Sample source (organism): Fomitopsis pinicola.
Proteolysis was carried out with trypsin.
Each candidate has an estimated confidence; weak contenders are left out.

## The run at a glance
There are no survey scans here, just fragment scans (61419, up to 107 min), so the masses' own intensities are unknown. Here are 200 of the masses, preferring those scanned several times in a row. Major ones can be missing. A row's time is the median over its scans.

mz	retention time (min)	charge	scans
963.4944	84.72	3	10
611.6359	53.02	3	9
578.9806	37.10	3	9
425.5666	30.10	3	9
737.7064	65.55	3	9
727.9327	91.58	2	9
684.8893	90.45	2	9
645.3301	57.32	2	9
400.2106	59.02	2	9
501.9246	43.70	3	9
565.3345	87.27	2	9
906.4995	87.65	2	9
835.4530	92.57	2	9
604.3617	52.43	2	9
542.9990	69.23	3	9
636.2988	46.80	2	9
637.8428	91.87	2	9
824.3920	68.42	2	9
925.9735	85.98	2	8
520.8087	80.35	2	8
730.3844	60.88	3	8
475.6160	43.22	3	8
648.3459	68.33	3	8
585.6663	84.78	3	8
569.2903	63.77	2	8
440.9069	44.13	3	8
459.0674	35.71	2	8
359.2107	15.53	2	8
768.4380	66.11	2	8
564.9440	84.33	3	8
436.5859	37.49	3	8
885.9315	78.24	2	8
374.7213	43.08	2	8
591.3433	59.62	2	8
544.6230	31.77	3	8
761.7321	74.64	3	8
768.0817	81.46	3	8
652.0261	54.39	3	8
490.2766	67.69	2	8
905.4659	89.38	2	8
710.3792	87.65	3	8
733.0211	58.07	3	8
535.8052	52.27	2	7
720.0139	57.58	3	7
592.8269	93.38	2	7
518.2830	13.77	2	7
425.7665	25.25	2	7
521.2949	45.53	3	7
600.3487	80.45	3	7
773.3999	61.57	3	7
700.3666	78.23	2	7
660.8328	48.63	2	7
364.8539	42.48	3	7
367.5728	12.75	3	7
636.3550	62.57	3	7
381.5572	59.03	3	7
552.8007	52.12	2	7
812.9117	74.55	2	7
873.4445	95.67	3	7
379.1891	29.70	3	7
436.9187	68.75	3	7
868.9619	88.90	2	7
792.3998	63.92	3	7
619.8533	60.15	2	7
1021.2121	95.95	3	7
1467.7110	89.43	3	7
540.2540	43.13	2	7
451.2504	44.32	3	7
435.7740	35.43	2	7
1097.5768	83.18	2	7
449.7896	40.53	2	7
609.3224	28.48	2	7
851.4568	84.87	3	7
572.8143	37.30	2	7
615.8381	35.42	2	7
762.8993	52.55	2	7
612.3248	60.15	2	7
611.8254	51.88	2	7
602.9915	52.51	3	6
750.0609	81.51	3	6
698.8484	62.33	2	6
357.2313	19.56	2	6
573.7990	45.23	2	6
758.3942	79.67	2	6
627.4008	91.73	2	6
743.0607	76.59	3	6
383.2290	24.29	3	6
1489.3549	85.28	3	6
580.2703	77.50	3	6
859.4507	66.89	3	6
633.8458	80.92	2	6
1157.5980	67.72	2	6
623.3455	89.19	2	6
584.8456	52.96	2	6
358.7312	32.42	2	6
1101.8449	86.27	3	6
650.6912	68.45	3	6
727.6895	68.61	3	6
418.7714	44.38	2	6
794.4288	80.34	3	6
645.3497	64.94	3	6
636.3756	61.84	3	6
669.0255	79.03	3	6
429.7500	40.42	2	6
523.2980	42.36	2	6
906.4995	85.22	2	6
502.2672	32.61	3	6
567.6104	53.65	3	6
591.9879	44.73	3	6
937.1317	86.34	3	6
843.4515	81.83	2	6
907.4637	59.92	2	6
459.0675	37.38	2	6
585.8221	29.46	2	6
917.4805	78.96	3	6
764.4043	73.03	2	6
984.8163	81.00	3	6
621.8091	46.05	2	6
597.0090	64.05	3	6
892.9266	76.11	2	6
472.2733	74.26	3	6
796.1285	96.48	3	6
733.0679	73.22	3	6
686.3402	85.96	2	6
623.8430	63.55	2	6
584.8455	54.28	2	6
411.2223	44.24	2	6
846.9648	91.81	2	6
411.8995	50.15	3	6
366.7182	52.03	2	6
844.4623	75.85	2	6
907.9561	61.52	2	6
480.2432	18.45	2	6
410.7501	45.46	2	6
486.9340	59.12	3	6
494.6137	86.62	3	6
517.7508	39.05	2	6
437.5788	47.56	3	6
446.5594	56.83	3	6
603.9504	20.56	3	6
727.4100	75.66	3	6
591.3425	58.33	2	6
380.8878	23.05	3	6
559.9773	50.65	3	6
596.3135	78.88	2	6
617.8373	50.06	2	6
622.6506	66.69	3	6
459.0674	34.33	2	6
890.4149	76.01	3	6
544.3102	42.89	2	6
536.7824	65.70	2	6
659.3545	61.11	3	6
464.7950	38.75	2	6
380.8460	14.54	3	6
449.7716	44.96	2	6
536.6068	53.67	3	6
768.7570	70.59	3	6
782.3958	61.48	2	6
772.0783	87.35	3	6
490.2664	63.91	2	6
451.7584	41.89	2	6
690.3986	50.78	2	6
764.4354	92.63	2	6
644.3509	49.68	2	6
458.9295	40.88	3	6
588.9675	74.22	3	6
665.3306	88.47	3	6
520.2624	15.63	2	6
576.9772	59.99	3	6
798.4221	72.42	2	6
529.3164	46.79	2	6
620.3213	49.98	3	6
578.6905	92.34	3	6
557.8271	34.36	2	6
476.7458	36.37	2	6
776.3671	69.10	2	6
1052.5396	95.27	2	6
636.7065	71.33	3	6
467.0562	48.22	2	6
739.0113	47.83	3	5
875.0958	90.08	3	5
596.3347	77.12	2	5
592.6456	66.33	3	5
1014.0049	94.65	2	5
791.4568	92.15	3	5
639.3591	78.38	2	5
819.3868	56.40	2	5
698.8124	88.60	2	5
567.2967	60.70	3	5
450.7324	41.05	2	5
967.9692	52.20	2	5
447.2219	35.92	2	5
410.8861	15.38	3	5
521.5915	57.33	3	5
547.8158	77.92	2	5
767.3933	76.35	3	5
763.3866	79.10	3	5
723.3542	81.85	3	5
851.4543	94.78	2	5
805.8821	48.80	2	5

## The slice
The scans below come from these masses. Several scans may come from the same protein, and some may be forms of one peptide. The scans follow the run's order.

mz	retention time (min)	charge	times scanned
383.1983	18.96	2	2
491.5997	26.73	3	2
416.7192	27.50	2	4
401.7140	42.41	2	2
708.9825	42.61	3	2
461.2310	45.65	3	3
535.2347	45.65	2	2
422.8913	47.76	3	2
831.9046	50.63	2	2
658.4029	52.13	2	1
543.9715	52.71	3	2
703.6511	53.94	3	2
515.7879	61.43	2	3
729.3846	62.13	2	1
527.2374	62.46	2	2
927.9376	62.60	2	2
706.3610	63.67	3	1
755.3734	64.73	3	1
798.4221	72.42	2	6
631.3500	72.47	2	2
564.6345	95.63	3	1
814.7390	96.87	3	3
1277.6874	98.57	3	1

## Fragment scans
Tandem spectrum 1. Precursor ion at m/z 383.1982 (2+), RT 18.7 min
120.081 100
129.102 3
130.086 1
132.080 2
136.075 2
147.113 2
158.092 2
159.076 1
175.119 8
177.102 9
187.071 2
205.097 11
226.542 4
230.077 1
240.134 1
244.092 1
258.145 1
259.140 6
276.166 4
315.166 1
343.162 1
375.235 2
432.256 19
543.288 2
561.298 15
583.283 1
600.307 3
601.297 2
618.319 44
Annotation: 120.081 -> imm. F, 158.092 -> y1-NH3, 159.076 -> internal GE-CO, 175.119 -> y1, 177.102 -> a2, 187.071 -> internal GE, 205.097 -> b2, 240.134 -> internal GVT-H2O, 244.092 -> internal GEG, 258.145 -> internal GVT, 259.140 -> y2-NH3, 276.166 -> y2, 343.162 -> internal GEGV, 375.235 -> y3, 432.256 -> y4, 543.288 -> y5-H2O, 561.298 -> y5, 600.307 -> y6-H2O, 601.297 -> y6-NH3, 618.319 -> y6
Potential peptides:
- FGEGVTR | very strong
Source protein: Uncharacterized protein (FOMPIDRAFT_1022658, S8ECR4, Fomitopsis schrenkii)

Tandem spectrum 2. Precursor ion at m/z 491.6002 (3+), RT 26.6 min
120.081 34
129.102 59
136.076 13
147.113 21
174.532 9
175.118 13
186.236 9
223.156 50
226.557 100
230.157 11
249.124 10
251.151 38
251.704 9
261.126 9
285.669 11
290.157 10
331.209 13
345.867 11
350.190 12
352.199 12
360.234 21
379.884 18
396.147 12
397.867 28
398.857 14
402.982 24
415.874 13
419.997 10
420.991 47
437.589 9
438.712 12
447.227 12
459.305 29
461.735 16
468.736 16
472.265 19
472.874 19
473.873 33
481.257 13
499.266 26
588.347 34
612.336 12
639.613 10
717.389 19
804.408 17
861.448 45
Annotation: 120.081 -> imm. F, 129.102 -> y1-H2O, 147.113 -> y1, 223.156 -> a2, 230.157 -> y4 2+, 251.151 -> b2, 285.669 -> y5-H2O 2+, 350.190 -> y6-H2O 2+, 352.199 -> b3, 360.234 -> y3, 459.305 -> y4, 481.257 -> b4-H2O, 499.266 -> b4, 588.347 -> y5, 717.389 -> y6, 861.448 -> y8
Potential peptides:
- HITFIGSEEVGRK | very strong
Source protein: Aldehyde dehydrogenase domain-containing protein (FOMPIDRAFT_1022465, S8EH06, Fomitopsis schrenkii)

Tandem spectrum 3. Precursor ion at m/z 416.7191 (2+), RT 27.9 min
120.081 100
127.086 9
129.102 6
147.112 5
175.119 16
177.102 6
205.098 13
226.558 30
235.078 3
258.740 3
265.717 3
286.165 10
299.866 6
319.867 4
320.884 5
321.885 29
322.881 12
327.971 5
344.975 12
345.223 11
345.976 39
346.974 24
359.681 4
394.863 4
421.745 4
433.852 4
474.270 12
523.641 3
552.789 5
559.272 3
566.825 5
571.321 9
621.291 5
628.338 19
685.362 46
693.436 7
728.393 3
Annotation: 120.081 -> imm. F, 175.119 -> y1, 177.102 -> a2, 205.098 -> b2, 286.165 -> y5 2+, 345.223 -> y3, 474.270 -> y4, 571.321 -> y5, 628.338 -> y6, 685.362 -> y7
Potential peptides:
- FGGPEGLR | very strong
Source protein: Aldehyde dehydrogenase domain-containing protein (FOMPIDRAFT_1022465, S8EH06, Fomitopsis schrenkii)

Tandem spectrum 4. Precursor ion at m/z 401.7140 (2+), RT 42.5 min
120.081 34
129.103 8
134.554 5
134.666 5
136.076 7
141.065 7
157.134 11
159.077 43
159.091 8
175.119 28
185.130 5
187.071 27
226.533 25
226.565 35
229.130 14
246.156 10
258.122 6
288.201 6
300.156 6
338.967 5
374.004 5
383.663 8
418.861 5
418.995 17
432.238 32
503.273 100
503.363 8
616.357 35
Annotation: 157.134 -> internal AI-CO, 159.077 -> a2, 159.091 -> imm. W, 175.119 -> y1, 185.130 -> internal AI, 187.071 -> b2, 229.130 -> y2-NH3, 246.156 -> y2, 258.122 -> internal AW, 300.156 -> b3, 432.238 -> y3, 503.273 -> y4, 616.357 -> y5
Potential peptides:
- DAIAWAR | very strong
Source protein: Uncharacterized protein (FOMPIDRAFT_1022658, S8ECR4, Fomitopsis schrenkii)

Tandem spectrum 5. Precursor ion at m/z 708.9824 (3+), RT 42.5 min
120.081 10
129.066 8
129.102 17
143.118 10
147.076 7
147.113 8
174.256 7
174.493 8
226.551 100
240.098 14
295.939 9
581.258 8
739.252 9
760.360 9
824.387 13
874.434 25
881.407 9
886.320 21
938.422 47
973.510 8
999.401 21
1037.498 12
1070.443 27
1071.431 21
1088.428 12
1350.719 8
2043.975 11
Annotation: 120.081 -> imm. F, 129.102 -> y1-H2O, 147.113 -> y1, 240.098 -> b2-H2O, 581.258 -> y5, 739.252 -> b6-H2O, 824.387 -> y8, 874.434 -> y10-CH4SO, 881.407 -> y9, 886.320 -> b7-H2O, 938.422 -> y10, 999.401 -> b8-H2O, 1037.498 -> y11, 1070.443 -> b9-H2O, 1071.431 -> b9-NH3, 1088.428 -> b9
Potential peptides:
- EQDC[Carbamidomethyl]SHFLAVGGGSVM[Oxidation]DTAK | strong
Source protein: Uncharacterized protein (FOMPIDRAFT_1022658, S8ECR4, Fomitopsis schrenkii)

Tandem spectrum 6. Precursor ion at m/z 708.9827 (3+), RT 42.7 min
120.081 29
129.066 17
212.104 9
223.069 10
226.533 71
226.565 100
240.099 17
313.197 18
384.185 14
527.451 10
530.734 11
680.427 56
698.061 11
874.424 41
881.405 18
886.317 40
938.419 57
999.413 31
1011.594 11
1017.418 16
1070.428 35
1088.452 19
The same precursor as scan 5 and at about the same time. Recurring here: that scan's b9, y9 and y10.
Annotation: 120.081 -> imm. F, 240.099 -> b2-H2O, 384.185 -> y7 2+, 874.424 -> y10-CH4SO, 881.405 -> y9, 886.317 -> b7-H2O, 938.419 -> y10, 999.413 -> b8-H2O, 1017.418 -> b8, 1070.428 -> b9-H2O, 1088.452 -> b9
Potential peptides:
- EQDC[Carbamidomethyl]SHFLAVGGGSVM[Oxidation]DTAK | strong
Source protein: Uncharacterized protein (FOMPIDRAFT_1022658, S8ECR4, Fomitopsis schrenkii)

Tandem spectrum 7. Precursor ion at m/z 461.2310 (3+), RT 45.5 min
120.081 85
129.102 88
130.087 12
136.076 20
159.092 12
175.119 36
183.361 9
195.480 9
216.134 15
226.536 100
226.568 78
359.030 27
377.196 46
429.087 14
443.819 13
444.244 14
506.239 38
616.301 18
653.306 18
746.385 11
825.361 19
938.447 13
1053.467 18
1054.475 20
Annotation: 120.081 -> imm. F, 175.119 -> y1, 377.196 -> y3, 444.244 -> b4, 506.239 -> y4, 653.306 -> y5, 825.361 -> y7, 938.447 -> y8, 1053.467 -> y9, 1054.475 -> y9 isotope
Potential peptides:
- ISKDLGDFEAMR | very strong
Source protein: Uncharacterized protein (FOMPIDRAFT_1022658, S8ECR4, Fomitopsis schrenkii)

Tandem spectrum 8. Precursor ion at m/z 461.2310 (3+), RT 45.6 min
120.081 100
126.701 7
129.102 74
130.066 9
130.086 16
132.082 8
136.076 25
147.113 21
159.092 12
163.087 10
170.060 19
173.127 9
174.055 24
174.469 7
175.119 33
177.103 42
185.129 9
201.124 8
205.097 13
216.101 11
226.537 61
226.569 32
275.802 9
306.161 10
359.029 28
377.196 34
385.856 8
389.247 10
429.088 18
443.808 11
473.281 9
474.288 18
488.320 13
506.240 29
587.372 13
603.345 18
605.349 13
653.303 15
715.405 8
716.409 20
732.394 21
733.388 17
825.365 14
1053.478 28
Same precursor as scan 7 and at about the same time. Shared peaks include scan 7's y1, y3, y4, y5, y7 and y9.
Annotation: 120.081 -> imm. F, 173.127 -> a2, 175.119 -> y1, 201.124 -> b2, 306.161 -> y2, 377.196 -> y3, 506.240 -> y4, 653.303 -> y5, 825.365 -> y7, 1053.478 -> y9
Potential peptides:
- ISKDLGDFEAMR | very strong
Source protein: Uncharacterized protein (FOMPIDRAFT_1022658, S8ECR4, Fomitopsis schrenkii)

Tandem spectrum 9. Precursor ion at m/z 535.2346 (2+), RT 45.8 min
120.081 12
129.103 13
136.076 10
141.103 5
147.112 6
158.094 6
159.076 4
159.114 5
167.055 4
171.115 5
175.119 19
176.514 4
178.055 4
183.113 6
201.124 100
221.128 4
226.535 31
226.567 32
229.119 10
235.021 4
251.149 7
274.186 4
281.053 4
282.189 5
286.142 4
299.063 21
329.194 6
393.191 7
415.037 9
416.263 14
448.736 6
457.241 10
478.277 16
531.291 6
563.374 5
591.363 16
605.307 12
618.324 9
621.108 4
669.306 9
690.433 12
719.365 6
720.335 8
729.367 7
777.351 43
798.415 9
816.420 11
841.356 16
Annotation: 120.081 -> imm. F, 158.094 -> y1-NH3, 175.119 -> y1, 201.124 -> a2, 229.119 -> b2, 286.142 -> b3, 329.194 -> y3-CH4SO, 393.191 -> y3, 605.307 -> y5-CH4SO, 669.306 -> y5, 720.335 -> y6-CH4SO, 841.356 -> y7
Potential peptides:
- DLGDFEAM[Oxidation]R | very strong
Source protein: Uncharacterized protein (FOMPIDRAFT_1022658, S8ECR4, Fomitopsis schrenkii)
Another precursor seems to contribute: VGALHIVPPTSDAAVR [z=3] - 416.263 -> y4, 478.277 -> b5, 531.291 -> y5, 591.363 -> b6, 618.324 -> y6, 690.433 -> b7, 816.420 -> y8

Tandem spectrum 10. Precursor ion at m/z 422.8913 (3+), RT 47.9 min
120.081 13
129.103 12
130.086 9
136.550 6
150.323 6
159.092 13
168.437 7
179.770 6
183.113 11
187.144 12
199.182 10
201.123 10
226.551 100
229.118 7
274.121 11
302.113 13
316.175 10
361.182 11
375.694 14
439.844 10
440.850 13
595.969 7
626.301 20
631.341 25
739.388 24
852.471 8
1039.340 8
Annotation: 159.092 -> imm. W, 201.123 -> a2, 229.118 -> b2, 361.182 -> y3, 626.301 -> y5, 739.388 -> y6, 852.471 -> y7
Potential peptides:
- LDWLIQHGER | very strong
Source protein: Aldehyde dehydrogenase domain-containing protein (FOMPIDRAFT_1022465, S8EH06, Fomitopsis schrenkii)

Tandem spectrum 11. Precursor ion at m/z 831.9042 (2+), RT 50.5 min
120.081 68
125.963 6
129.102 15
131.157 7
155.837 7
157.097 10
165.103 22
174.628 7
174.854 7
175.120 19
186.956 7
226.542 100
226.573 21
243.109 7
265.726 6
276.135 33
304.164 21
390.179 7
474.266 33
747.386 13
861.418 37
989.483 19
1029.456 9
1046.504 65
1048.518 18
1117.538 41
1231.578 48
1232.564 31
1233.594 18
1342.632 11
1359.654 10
Annotation: 120.081 -> imm. F, 129.102 -> a2, 157.097 -> b2, 175.120 -> y1, 243.109 -> internal QN, 276.135 -> internal FQ, 304.164 -> b3, 390.179 -> internal FQN, 474.266 -> y4, 747.386 -> y6, 861.418 -> y7, 989.483 -> y8, 1046.504 -> y9, 1117.538 -> y10, 1231.578 -> y11, 1342.632 -> b13-NH3, 1359.654 -> b13
Potential peptides:
- GVFQNAGQNC[Carbamidomethyl]IGIER | very strong
Source protein: Aldehyde dehydrogenase domain-containing protein (FOMPIDRAFT_1022465, S8EH06, Fomitopsis schrenkii)

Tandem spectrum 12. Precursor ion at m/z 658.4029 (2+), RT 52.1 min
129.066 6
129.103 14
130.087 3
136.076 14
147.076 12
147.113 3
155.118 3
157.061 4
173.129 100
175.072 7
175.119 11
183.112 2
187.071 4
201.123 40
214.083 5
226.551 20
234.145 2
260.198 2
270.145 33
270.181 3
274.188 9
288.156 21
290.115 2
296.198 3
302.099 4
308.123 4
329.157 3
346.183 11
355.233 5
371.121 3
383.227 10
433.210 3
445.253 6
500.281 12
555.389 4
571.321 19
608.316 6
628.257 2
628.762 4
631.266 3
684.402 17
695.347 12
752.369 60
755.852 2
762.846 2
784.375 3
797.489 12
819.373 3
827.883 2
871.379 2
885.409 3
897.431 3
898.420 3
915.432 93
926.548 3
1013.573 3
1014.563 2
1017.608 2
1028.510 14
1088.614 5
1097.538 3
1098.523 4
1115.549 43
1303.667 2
Annotation: 129.103 -> y1-H2O, 130.087 -> y1-NH3, 147.113 -> y1, 260.198 -> y2, 555.389 -> y5, 1017.608 -> y9, 1088.614 -> y10
Potential peptides:
- KVAVFTDPVVLK | strong
Source protein: Uncharacterized protein (FOMPIDRAFT_1022658, S8ECR4, Fomitopsis schrenkii)
Another precursor seems to contribute: SISIYGSYVGNR [z=2] - 175.119 -> y1, 201.123 -> b2, 288.156 -> b3, 346.183 -> y3, 445.253 -> y4, 608.316 -> y5, 695.347 -> y6, 752.369 -> y7, 915.432 -> y8, 1115.549 -> y10

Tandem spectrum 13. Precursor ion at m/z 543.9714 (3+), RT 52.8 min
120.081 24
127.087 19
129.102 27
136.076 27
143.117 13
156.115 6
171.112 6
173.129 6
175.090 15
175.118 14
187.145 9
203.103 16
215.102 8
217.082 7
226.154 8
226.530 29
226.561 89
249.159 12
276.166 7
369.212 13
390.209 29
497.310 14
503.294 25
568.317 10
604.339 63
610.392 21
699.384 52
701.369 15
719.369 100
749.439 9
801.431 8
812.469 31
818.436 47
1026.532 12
Annotation: 143.117 -> internal LG-CO, 171.112 -> internal LG, 175.090 -> a2, 175.118 -> y1, 215.102 -> internal VD, 217.082 -> internal DT, 226.154 -> internal KP, 276.166 -> y2, 369.212 -> internal PTLG, 390.209 -> y3, 503.294 -> y4, 604.339 -> y5, 699.384 -> b7, 719.369 -> y6, 812.469 -> b8, 818.436 -> y7
Potential peptides:
- AMKPTLGIVDTINTR | very strong
Source protein: Uncharacterized protein (FOMPIDRAFT_1022658, S8ECR4, Fomitopsis schrenkii)

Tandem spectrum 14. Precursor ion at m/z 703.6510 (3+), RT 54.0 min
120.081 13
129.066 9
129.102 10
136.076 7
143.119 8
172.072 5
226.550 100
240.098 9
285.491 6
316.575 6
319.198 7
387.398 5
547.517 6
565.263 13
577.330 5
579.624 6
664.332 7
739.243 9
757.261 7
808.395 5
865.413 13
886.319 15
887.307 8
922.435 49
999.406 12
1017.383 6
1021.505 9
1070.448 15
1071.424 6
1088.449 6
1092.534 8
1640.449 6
Compared with scan 5, this peptide measures about 15.99 Da lighter. Recurring here: that scan's b9. Moved by the same mass: that scan's y5 to 565.263, y8 to 808.395, y9 to 865.413, y10 to 922.435, y11 to 1021.505.
Annotation: 120.081 -> imm. F, 129.102 -> y1-H2O, 172.072 -> internal GGG, 240.098 -> b2-H2O, 319.198 -> y3, 565.263 -> y5, 664.332 -> y6, 739.243 -> b6-H2O, 757.261 -> b6, 808.395 -> y8, 865.413 -> y9, 886.319 -> b7-H2O, 887.307 -> b7-NH3, 922.435 -> y10, 999.406 -> b8-H2O, 1021.505 -> y11, 1070.448 -> b9-H2O, 1071.424 -> b9-NH3, 1088.449 -> b9, 1092.534 -> y12
Potential peptides:
- EQDC[Carbamidomethyl]SHFLAVGGGSVMDTAK | strong
Source protein: Uncharacterized protein (FOMPIDRAFT_1022658, S8ECR4, Fomitopsis schrenkii)

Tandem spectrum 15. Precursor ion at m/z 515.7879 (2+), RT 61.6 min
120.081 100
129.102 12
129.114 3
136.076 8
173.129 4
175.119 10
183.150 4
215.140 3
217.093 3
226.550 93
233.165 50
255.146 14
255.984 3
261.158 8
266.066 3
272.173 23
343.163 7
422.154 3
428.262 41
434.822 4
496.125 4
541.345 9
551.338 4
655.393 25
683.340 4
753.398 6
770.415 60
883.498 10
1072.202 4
Annotation: 120.081 -> imm. F, 129.114 -> imm. R, 175.119 -> y1, 233.165 -> a2, 255.146 -> y2-NH3, 261.158 -> b2, 272.173 -> y2, 343.163 -> internal LDN, 428.262 -> y4, 541.345 -> y5, 655.393 -> y6, 753.398 -> y7-NH3, 770.415 -> y7, 883.498 -> y8
Potential peptides:
- FLDNLGVPR | very strong
Source protein: Uncharacterized protein (FOMPIDRAFT_1022658, S8ECR4, Fomitopsis schrenkii)

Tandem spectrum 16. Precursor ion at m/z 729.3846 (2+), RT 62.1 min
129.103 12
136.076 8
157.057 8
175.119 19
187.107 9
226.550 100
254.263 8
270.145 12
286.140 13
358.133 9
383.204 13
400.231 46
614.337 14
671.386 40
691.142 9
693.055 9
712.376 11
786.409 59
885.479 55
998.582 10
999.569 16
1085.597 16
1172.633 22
Annotation: 175.119 -> y1, 187.107 -> internal VS, 286.140 -> b3, 383.204 -> y3-NH3, 400.231 -> y3, 671.386 -> y6, 786.409 -> y7, 885.479 -> y8, 1085.597 -> y10, 1172.633 -> y11
Potential peptides:
- ADVSSLVDGTIPQR | very strong
Source protein: Uncharacterized protein (FOMPIDRAFT_1022658, S8ECR4, Fomitopsis schrenkii)

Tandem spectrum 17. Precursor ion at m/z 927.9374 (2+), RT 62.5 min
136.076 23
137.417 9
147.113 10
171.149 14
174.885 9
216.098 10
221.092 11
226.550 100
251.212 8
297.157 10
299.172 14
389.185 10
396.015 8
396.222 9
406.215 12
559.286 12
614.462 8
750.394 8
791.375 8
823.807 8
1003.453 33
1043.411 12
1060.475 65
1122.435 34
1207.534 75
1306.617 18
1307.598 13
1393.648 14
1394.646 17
Annotation: 136.076 -> imm. Y, 147.113 -> y1, 216.098 -> internal GAS, 221.092 -> b2, 299.172 -> internal GLGA, 389.185 -> y3-NH3, 406.215 -> y3, 791.375 -> y6, 1003.453 -> y8, 1060.475 -> y9, 1207.534 -> y10, 1306.617 -> y11, 1393.648 -> y12, 1394.646 -> y12 isotope
Potential peptides:
- YGLGASVFGPDQEQC[Carbamidomethyl]VK | very strong
Source protein: Aldehyde dehydrogenase domain-containing protein (FOMPIDRAFT_1022465, S8EH06, Fomitopsis schrenkii)

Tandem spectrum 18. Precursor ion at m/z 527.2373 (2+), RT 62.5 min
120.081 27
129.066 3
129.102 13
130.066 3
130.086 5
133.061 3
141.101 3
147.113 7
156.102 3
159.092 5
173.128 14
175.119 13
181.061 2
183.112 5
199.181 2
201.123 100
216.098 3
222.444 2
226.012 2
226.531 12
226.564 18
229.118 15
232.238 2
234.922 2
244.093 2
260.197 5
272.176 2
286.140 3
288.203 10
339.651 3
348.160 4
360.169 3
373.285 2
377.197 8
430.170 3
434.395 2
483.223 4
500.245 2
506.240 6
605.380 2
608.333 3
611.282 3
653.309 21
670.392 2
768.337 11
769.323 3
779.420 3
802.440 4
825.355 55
Relative to scan 9, the neutral mass is about 15.99 Da lighter. Shared peaks include that scan's b2, b3 and y1. Shifted by that mass: that scan's y3 to 377.197, y5 to 653.309, y7 to 825.355.
Annotation: 120.081 -> imm. F, 175.119 -> y1, 201.123 -> a2, 229.118 -> b2, 286.140 -> b3, 360.169 -> y3-NH3, 377.197 -> y3, 506.240 -> y4, 653.309 -> y5, 768.337 -> y6, 825.355 -> y7
Potential peptides:
- DLGDFEAMR | very strong
Source protein: Uncharacterized protein (FOMPIDRAFT_1022658, S8ECR4, Fomitopsis schrenkii)

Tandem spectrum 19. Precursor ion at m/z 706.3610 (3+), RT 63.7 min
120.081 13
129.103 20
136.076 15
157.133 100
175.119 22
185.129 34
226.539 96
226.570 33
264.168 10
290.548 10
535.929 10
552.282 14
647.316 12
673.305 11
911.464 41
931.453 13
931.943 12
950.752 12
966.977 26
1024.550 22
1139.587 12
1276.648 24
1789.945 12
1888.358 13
Annotation: 136.076 -> imm. Y, 157.133 -> a2, 175.119 -> y1, 185.129 -> b2, 552.282 -> y4, 911.464 -> y7, 931.453 -> y15 2+, 966.977 -> y16 2+, 1024.550 -> y8, 1139.587 -> y9, 1276.648 -> y10
Potential peptides:
- AIASLEQQHDLPYVVYDR | strong
Source protein: Uncharacterized protein (FOMPIDRAFT_1022658, S8ECR4, Fomitopsis schrenkii)

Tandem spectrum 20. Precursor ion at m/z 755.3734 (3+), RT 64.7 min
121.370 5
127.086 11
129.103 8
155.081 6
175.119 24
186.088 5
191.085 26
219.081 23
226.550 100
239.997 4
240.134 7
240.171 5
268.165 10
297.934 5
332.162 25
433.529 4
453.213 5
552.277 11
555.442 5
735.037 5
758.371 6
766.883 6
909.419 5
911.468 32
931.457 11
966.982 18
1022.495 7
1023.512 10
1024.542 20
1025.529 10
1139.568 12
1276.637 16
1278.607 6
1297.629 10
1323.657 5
Relative to scan 19, this peptide measures about 147.04 Da heavier. Recurring here: scan 19's y1, y4, y7, y8, y9, y10, y15 2+ and y16 2+. Shifted by that mass: scan 19's b2 to 332.162 (b3 here).
Annotation: 155.081 -> b2-CH4SO, 175.119 -> y1, 191.085 -> a2, 219.081 -> b2, 268.165 -> b3-CH4SO, 332.162 -> b3, 453.213 -> y3, 552.277 -> y4, 758.371 -> y12-NH3 2+, 766.883 -> y12 2+, 911.468 -> y7, 931.457 -> y15 2+, 966.982 -> y16 2+, 1023.512 -> y17 2+, 1024.542 -> y8, 1139.568 -> y9, 1276.637 -> y10
Potential peptides:
- M[Oxidation]AIASLEQQHDLPYVVYDR | very strong
Source protein: Uncharacterized protein (FOMPIDRAFT_1022658, S8ECR4, Fomitopsis schrenkii)

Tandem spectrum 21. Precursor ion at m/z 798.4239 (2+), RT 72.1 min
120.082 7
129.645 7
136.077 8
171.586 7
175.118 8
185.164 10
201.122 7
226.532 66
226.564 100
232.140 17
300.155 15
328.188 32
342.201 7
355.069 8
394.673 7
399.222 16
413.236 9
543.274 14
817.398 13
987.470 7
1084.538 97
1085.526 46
Annotation: 175.118 -> y1, 185.164 -> a2, 232.140 -> y2, 300.155 -> internal DLA, 328.188 -> b3, 342.201 -> internal LDL, 413.236 -> internal LDLA, 987.470 -> y11, 1084.538 -> y12
Potential peptides:
- VLDLAPGIGDVAGADGR | strong
Source protein: Uncharacterized protein (FOMPIDRAFT_1022658, S8ECR4, Fomitopsis schrenkii)

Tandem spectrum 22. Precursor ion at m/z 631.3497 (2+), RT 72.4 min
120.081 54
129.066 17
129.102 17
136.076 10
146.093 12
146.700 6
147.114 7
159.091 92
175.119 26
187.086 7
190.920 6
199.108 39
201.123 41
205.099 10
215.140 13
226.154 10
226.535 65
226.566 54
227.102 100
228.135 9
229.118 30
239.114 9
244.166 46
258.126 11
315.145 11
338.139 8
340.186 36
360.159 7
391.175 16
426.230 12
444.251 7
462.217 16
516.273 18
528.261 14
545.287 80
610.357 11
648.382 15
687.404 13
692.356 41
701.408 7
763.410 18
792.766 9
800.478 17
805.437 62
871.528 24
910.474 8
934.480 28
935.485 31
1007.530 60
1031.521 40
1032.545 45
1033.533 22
Annotation: 120.081 -> imm. F, 129.102 -> y1-H2O, 147.114 -> y1, 159.091 -> imm. W, 187.086 -> b2-H2O, 205.099 -> b2, 226.154 -> y2-H2O, 244.166 -> y2, 315.145 -> internal GWA, 391.175 -> b3, 462.217 -> b4, 687.404 -> y6, 800.478 -> y7, 871.528 -> y8
Potential peptides:
- FGWAIQTTIPK | very strong
Source protein: Aldehyde dehydrogenase domain-containing protein (FOMPIDRAFT_1022465, S8EH06, Fomitopsis schrenkii)
Another precursor seems to contribute: VEPELFPC[Carbamidomethyl]LR [z=2] - 175.119 -> y1, 229.118 -> b2, 545.287 -> y4, 692.356 -> y5, 805.437 -> y6, 934.480 -> y7

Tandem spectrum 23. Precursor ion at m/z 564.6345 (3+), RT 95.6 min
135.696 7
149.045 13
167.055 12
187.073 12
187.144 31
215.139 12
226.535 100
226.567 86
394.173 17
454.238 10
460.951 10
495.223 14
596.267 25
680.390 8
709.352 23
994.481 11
Annotation: 187.144 -> a2, 215.139 -> b2, 394.173 -> y3, 495.223 -> y4, 596.267 -> y5, 680.390 -> b7-H2O, 709.352 -> y6, 994.481 -> y9
Potential peptides:
- TLLDAALGEVLTTC[Carbamidomethyl]SK | strong
Source protein: Aldehyde dehydrogenase domain-containing protein (FOMPIDRAFT_1022465, S8EH06, Fomitopsis schrenkii)

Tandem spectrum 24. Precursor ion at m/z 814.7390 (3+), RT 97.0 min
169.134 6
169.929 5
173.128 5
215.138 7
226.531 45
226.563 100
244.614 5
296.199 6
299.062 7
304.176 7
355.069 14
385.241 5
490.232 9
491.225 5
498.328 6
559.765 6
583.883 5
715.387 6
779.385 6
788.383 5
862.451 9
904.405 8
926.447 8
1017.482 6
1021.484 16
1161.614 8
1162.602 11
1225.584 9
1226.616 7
Annotation: 304.176 -> b2, 559.765 -> b10 2+, 715.387 -> y6-CH4SO, 779.385 -> y6, 862.451 -> y7-CH4SO, 926.447 -> y7, 1021.484 -> b9, 1225.584 -> y10
Potential peptides:
- FRPAYQGSNPVADIFSM[Oxidation]WALR | strong
Source protein: Uncharacterized protein (FOMPIDRAFT_1022658, S8ECR4, Fomitopsis schrenkii)

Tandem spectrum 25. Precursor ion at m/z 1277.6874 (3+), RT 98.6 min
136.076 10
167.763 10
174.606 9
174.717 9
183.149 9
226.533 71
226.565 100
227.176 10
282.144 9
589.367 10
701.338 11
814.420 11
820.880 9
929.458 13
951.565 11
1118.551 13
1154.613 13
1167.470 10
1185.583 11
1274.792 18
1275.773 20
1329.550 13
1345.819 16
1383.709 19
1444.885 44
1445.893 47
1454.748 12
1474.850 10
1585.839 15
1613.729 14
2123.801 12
Annotation: 951.565 -> b9, 1154.613 -> y10, 1185.583 -> y24-NH3 2+, 1274.792 -> b12, 1345.819 -> b13, 1383.709 -> y13, 1444.885 -> b14, 1445.893 -> b14 isotope, 1585.839 -> y15
Potential peptides:
- GLPITEALRPLIAVPTTAGTGSETTGTAILDITSMSFK | weak
Source protein: Uncharacterized protein (FOMPIDRAFT_1022658, S8ECR4, Fomitopsis schrenkii), if the peptide is right

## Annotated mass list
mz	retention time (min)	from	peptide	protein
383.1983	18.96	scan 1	FGEGVTR	Uncharacterized protein (S8ECR4)
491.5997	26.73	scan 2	HITFIGSEEVGRK	Aldehyde dehydrogenase domain-containing protein (S8EH06)
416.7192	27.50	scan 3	FGGPEGLR	Aldehyde dehydrogenase domain-containing protein (S8EH06)
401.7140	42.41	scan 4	DAIAWAR	Uncharacterized protein (S8ECR4)
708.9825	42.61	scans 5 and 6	EQDC[Carbamidomethyl]SHFLAVGGGSVM[Oxidation]DTAK	Uncharacterized protein (S8ECR4)
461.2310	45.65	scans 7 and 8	ISKDLGDFEAMR	Uncharacterized protein (S8ECR4)
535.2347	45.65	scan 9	DLGDFEAM[Oxidation]R	Uncharacterized protein (S8ECR4)
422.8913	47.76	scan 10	LDWLIQHGER	Aldehyde dehydrogenase domain-containing protein (S8EH06)
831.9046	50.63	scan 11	GVFQNAGQNC[Carbamidomethyl]IGIER	Aldehyde dehydrogenase domain-containing protein (S8EH06)
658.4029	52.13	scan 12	KVAVFTDPVVLK	Uncharacterized protein (S8ECR4)
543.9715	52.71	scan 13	AMKPTLGIVDTINTR	Uncharacterized protein (S8ECR4)
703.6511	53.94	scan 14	EQDC[Carbamidomethyl]SHFLAVGGGSVMDTAK	Uncharacterized protein (S8ECR4)
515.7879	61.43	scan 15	FLDNLGVPR	Uncharacterized protein (S8ECR4)
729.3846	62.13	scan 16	ADVSSLVDGTIPQR	Uncharacterized protein (S8ECR4)
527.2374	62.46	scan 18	DLGDFEAMR	Uncharacterized protein (S8ECR4)
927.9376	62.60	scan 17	YGLGASVFGPDQEQC[Carbamidomethyl]VK	Aldehyde dehydrogenase domain-containing protein (S8EH06)
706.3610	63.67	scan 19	AIASLEQQHDLPYVVYDR	Uncharacterized protein (S8ECR4)
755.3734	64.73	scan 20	M[Oxidation]AIASLEQQHDLPYVVYDR	Uncharacterized protein (S8ECR4)
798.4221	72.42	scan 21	VLDLAPGIGDVAGADGR	Uncharacterized protein (S8ECR4)
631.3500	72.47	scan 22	FGWAIQTTIPK	Aldehyde dehydrogenase domain-containing protein (S8EH06)
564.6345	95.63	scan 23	TLLDAALGEVLTTC[Carbamidomethyl]SK	Aldehyde dehydrogenase domain-containing protein (S8EH06)
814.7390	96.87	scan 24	FRPAYQGSNPVADIFSM[Oxidation]WALR	Uncharacterized protein (S8ECR4)
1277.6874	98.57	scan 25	GLPITEALRPLIAVPTTAGTGSETTGTAILDITSMSFK (uncertain)	Uncharacterized protein (S8ECR4), if the peptide is right

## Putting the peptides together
- Scans 1, 4, 5, 6, 7, 8, 9, 12, 13, 14, 15, 16, 18, 19, 20, 21 and 24: 13 peptides of Uncharacterized protein (FOMPIDRAFT_1022658, S8ECR4, Fomitopsis schrenkii). These scans cover residues 70-76, 89-100, 106-124, 136-162, 230-244, 283-303, 312-323, 434-442, 452-465 and 467-483 of its 496 residues. Scan 25 may belong here too.
- Scans 2, 3, 10, 11, 17, 22 and 23: 7 peptides of Aldehyde dehydrogenase domain-containing protein (FOMPIDRAFT_1022465, S8EH06, Fomitopsis schrenkii). These scans cover residues 156-181, 290-302, 342-356, 484-500, 537-544 and 557-567 of its 611 residues.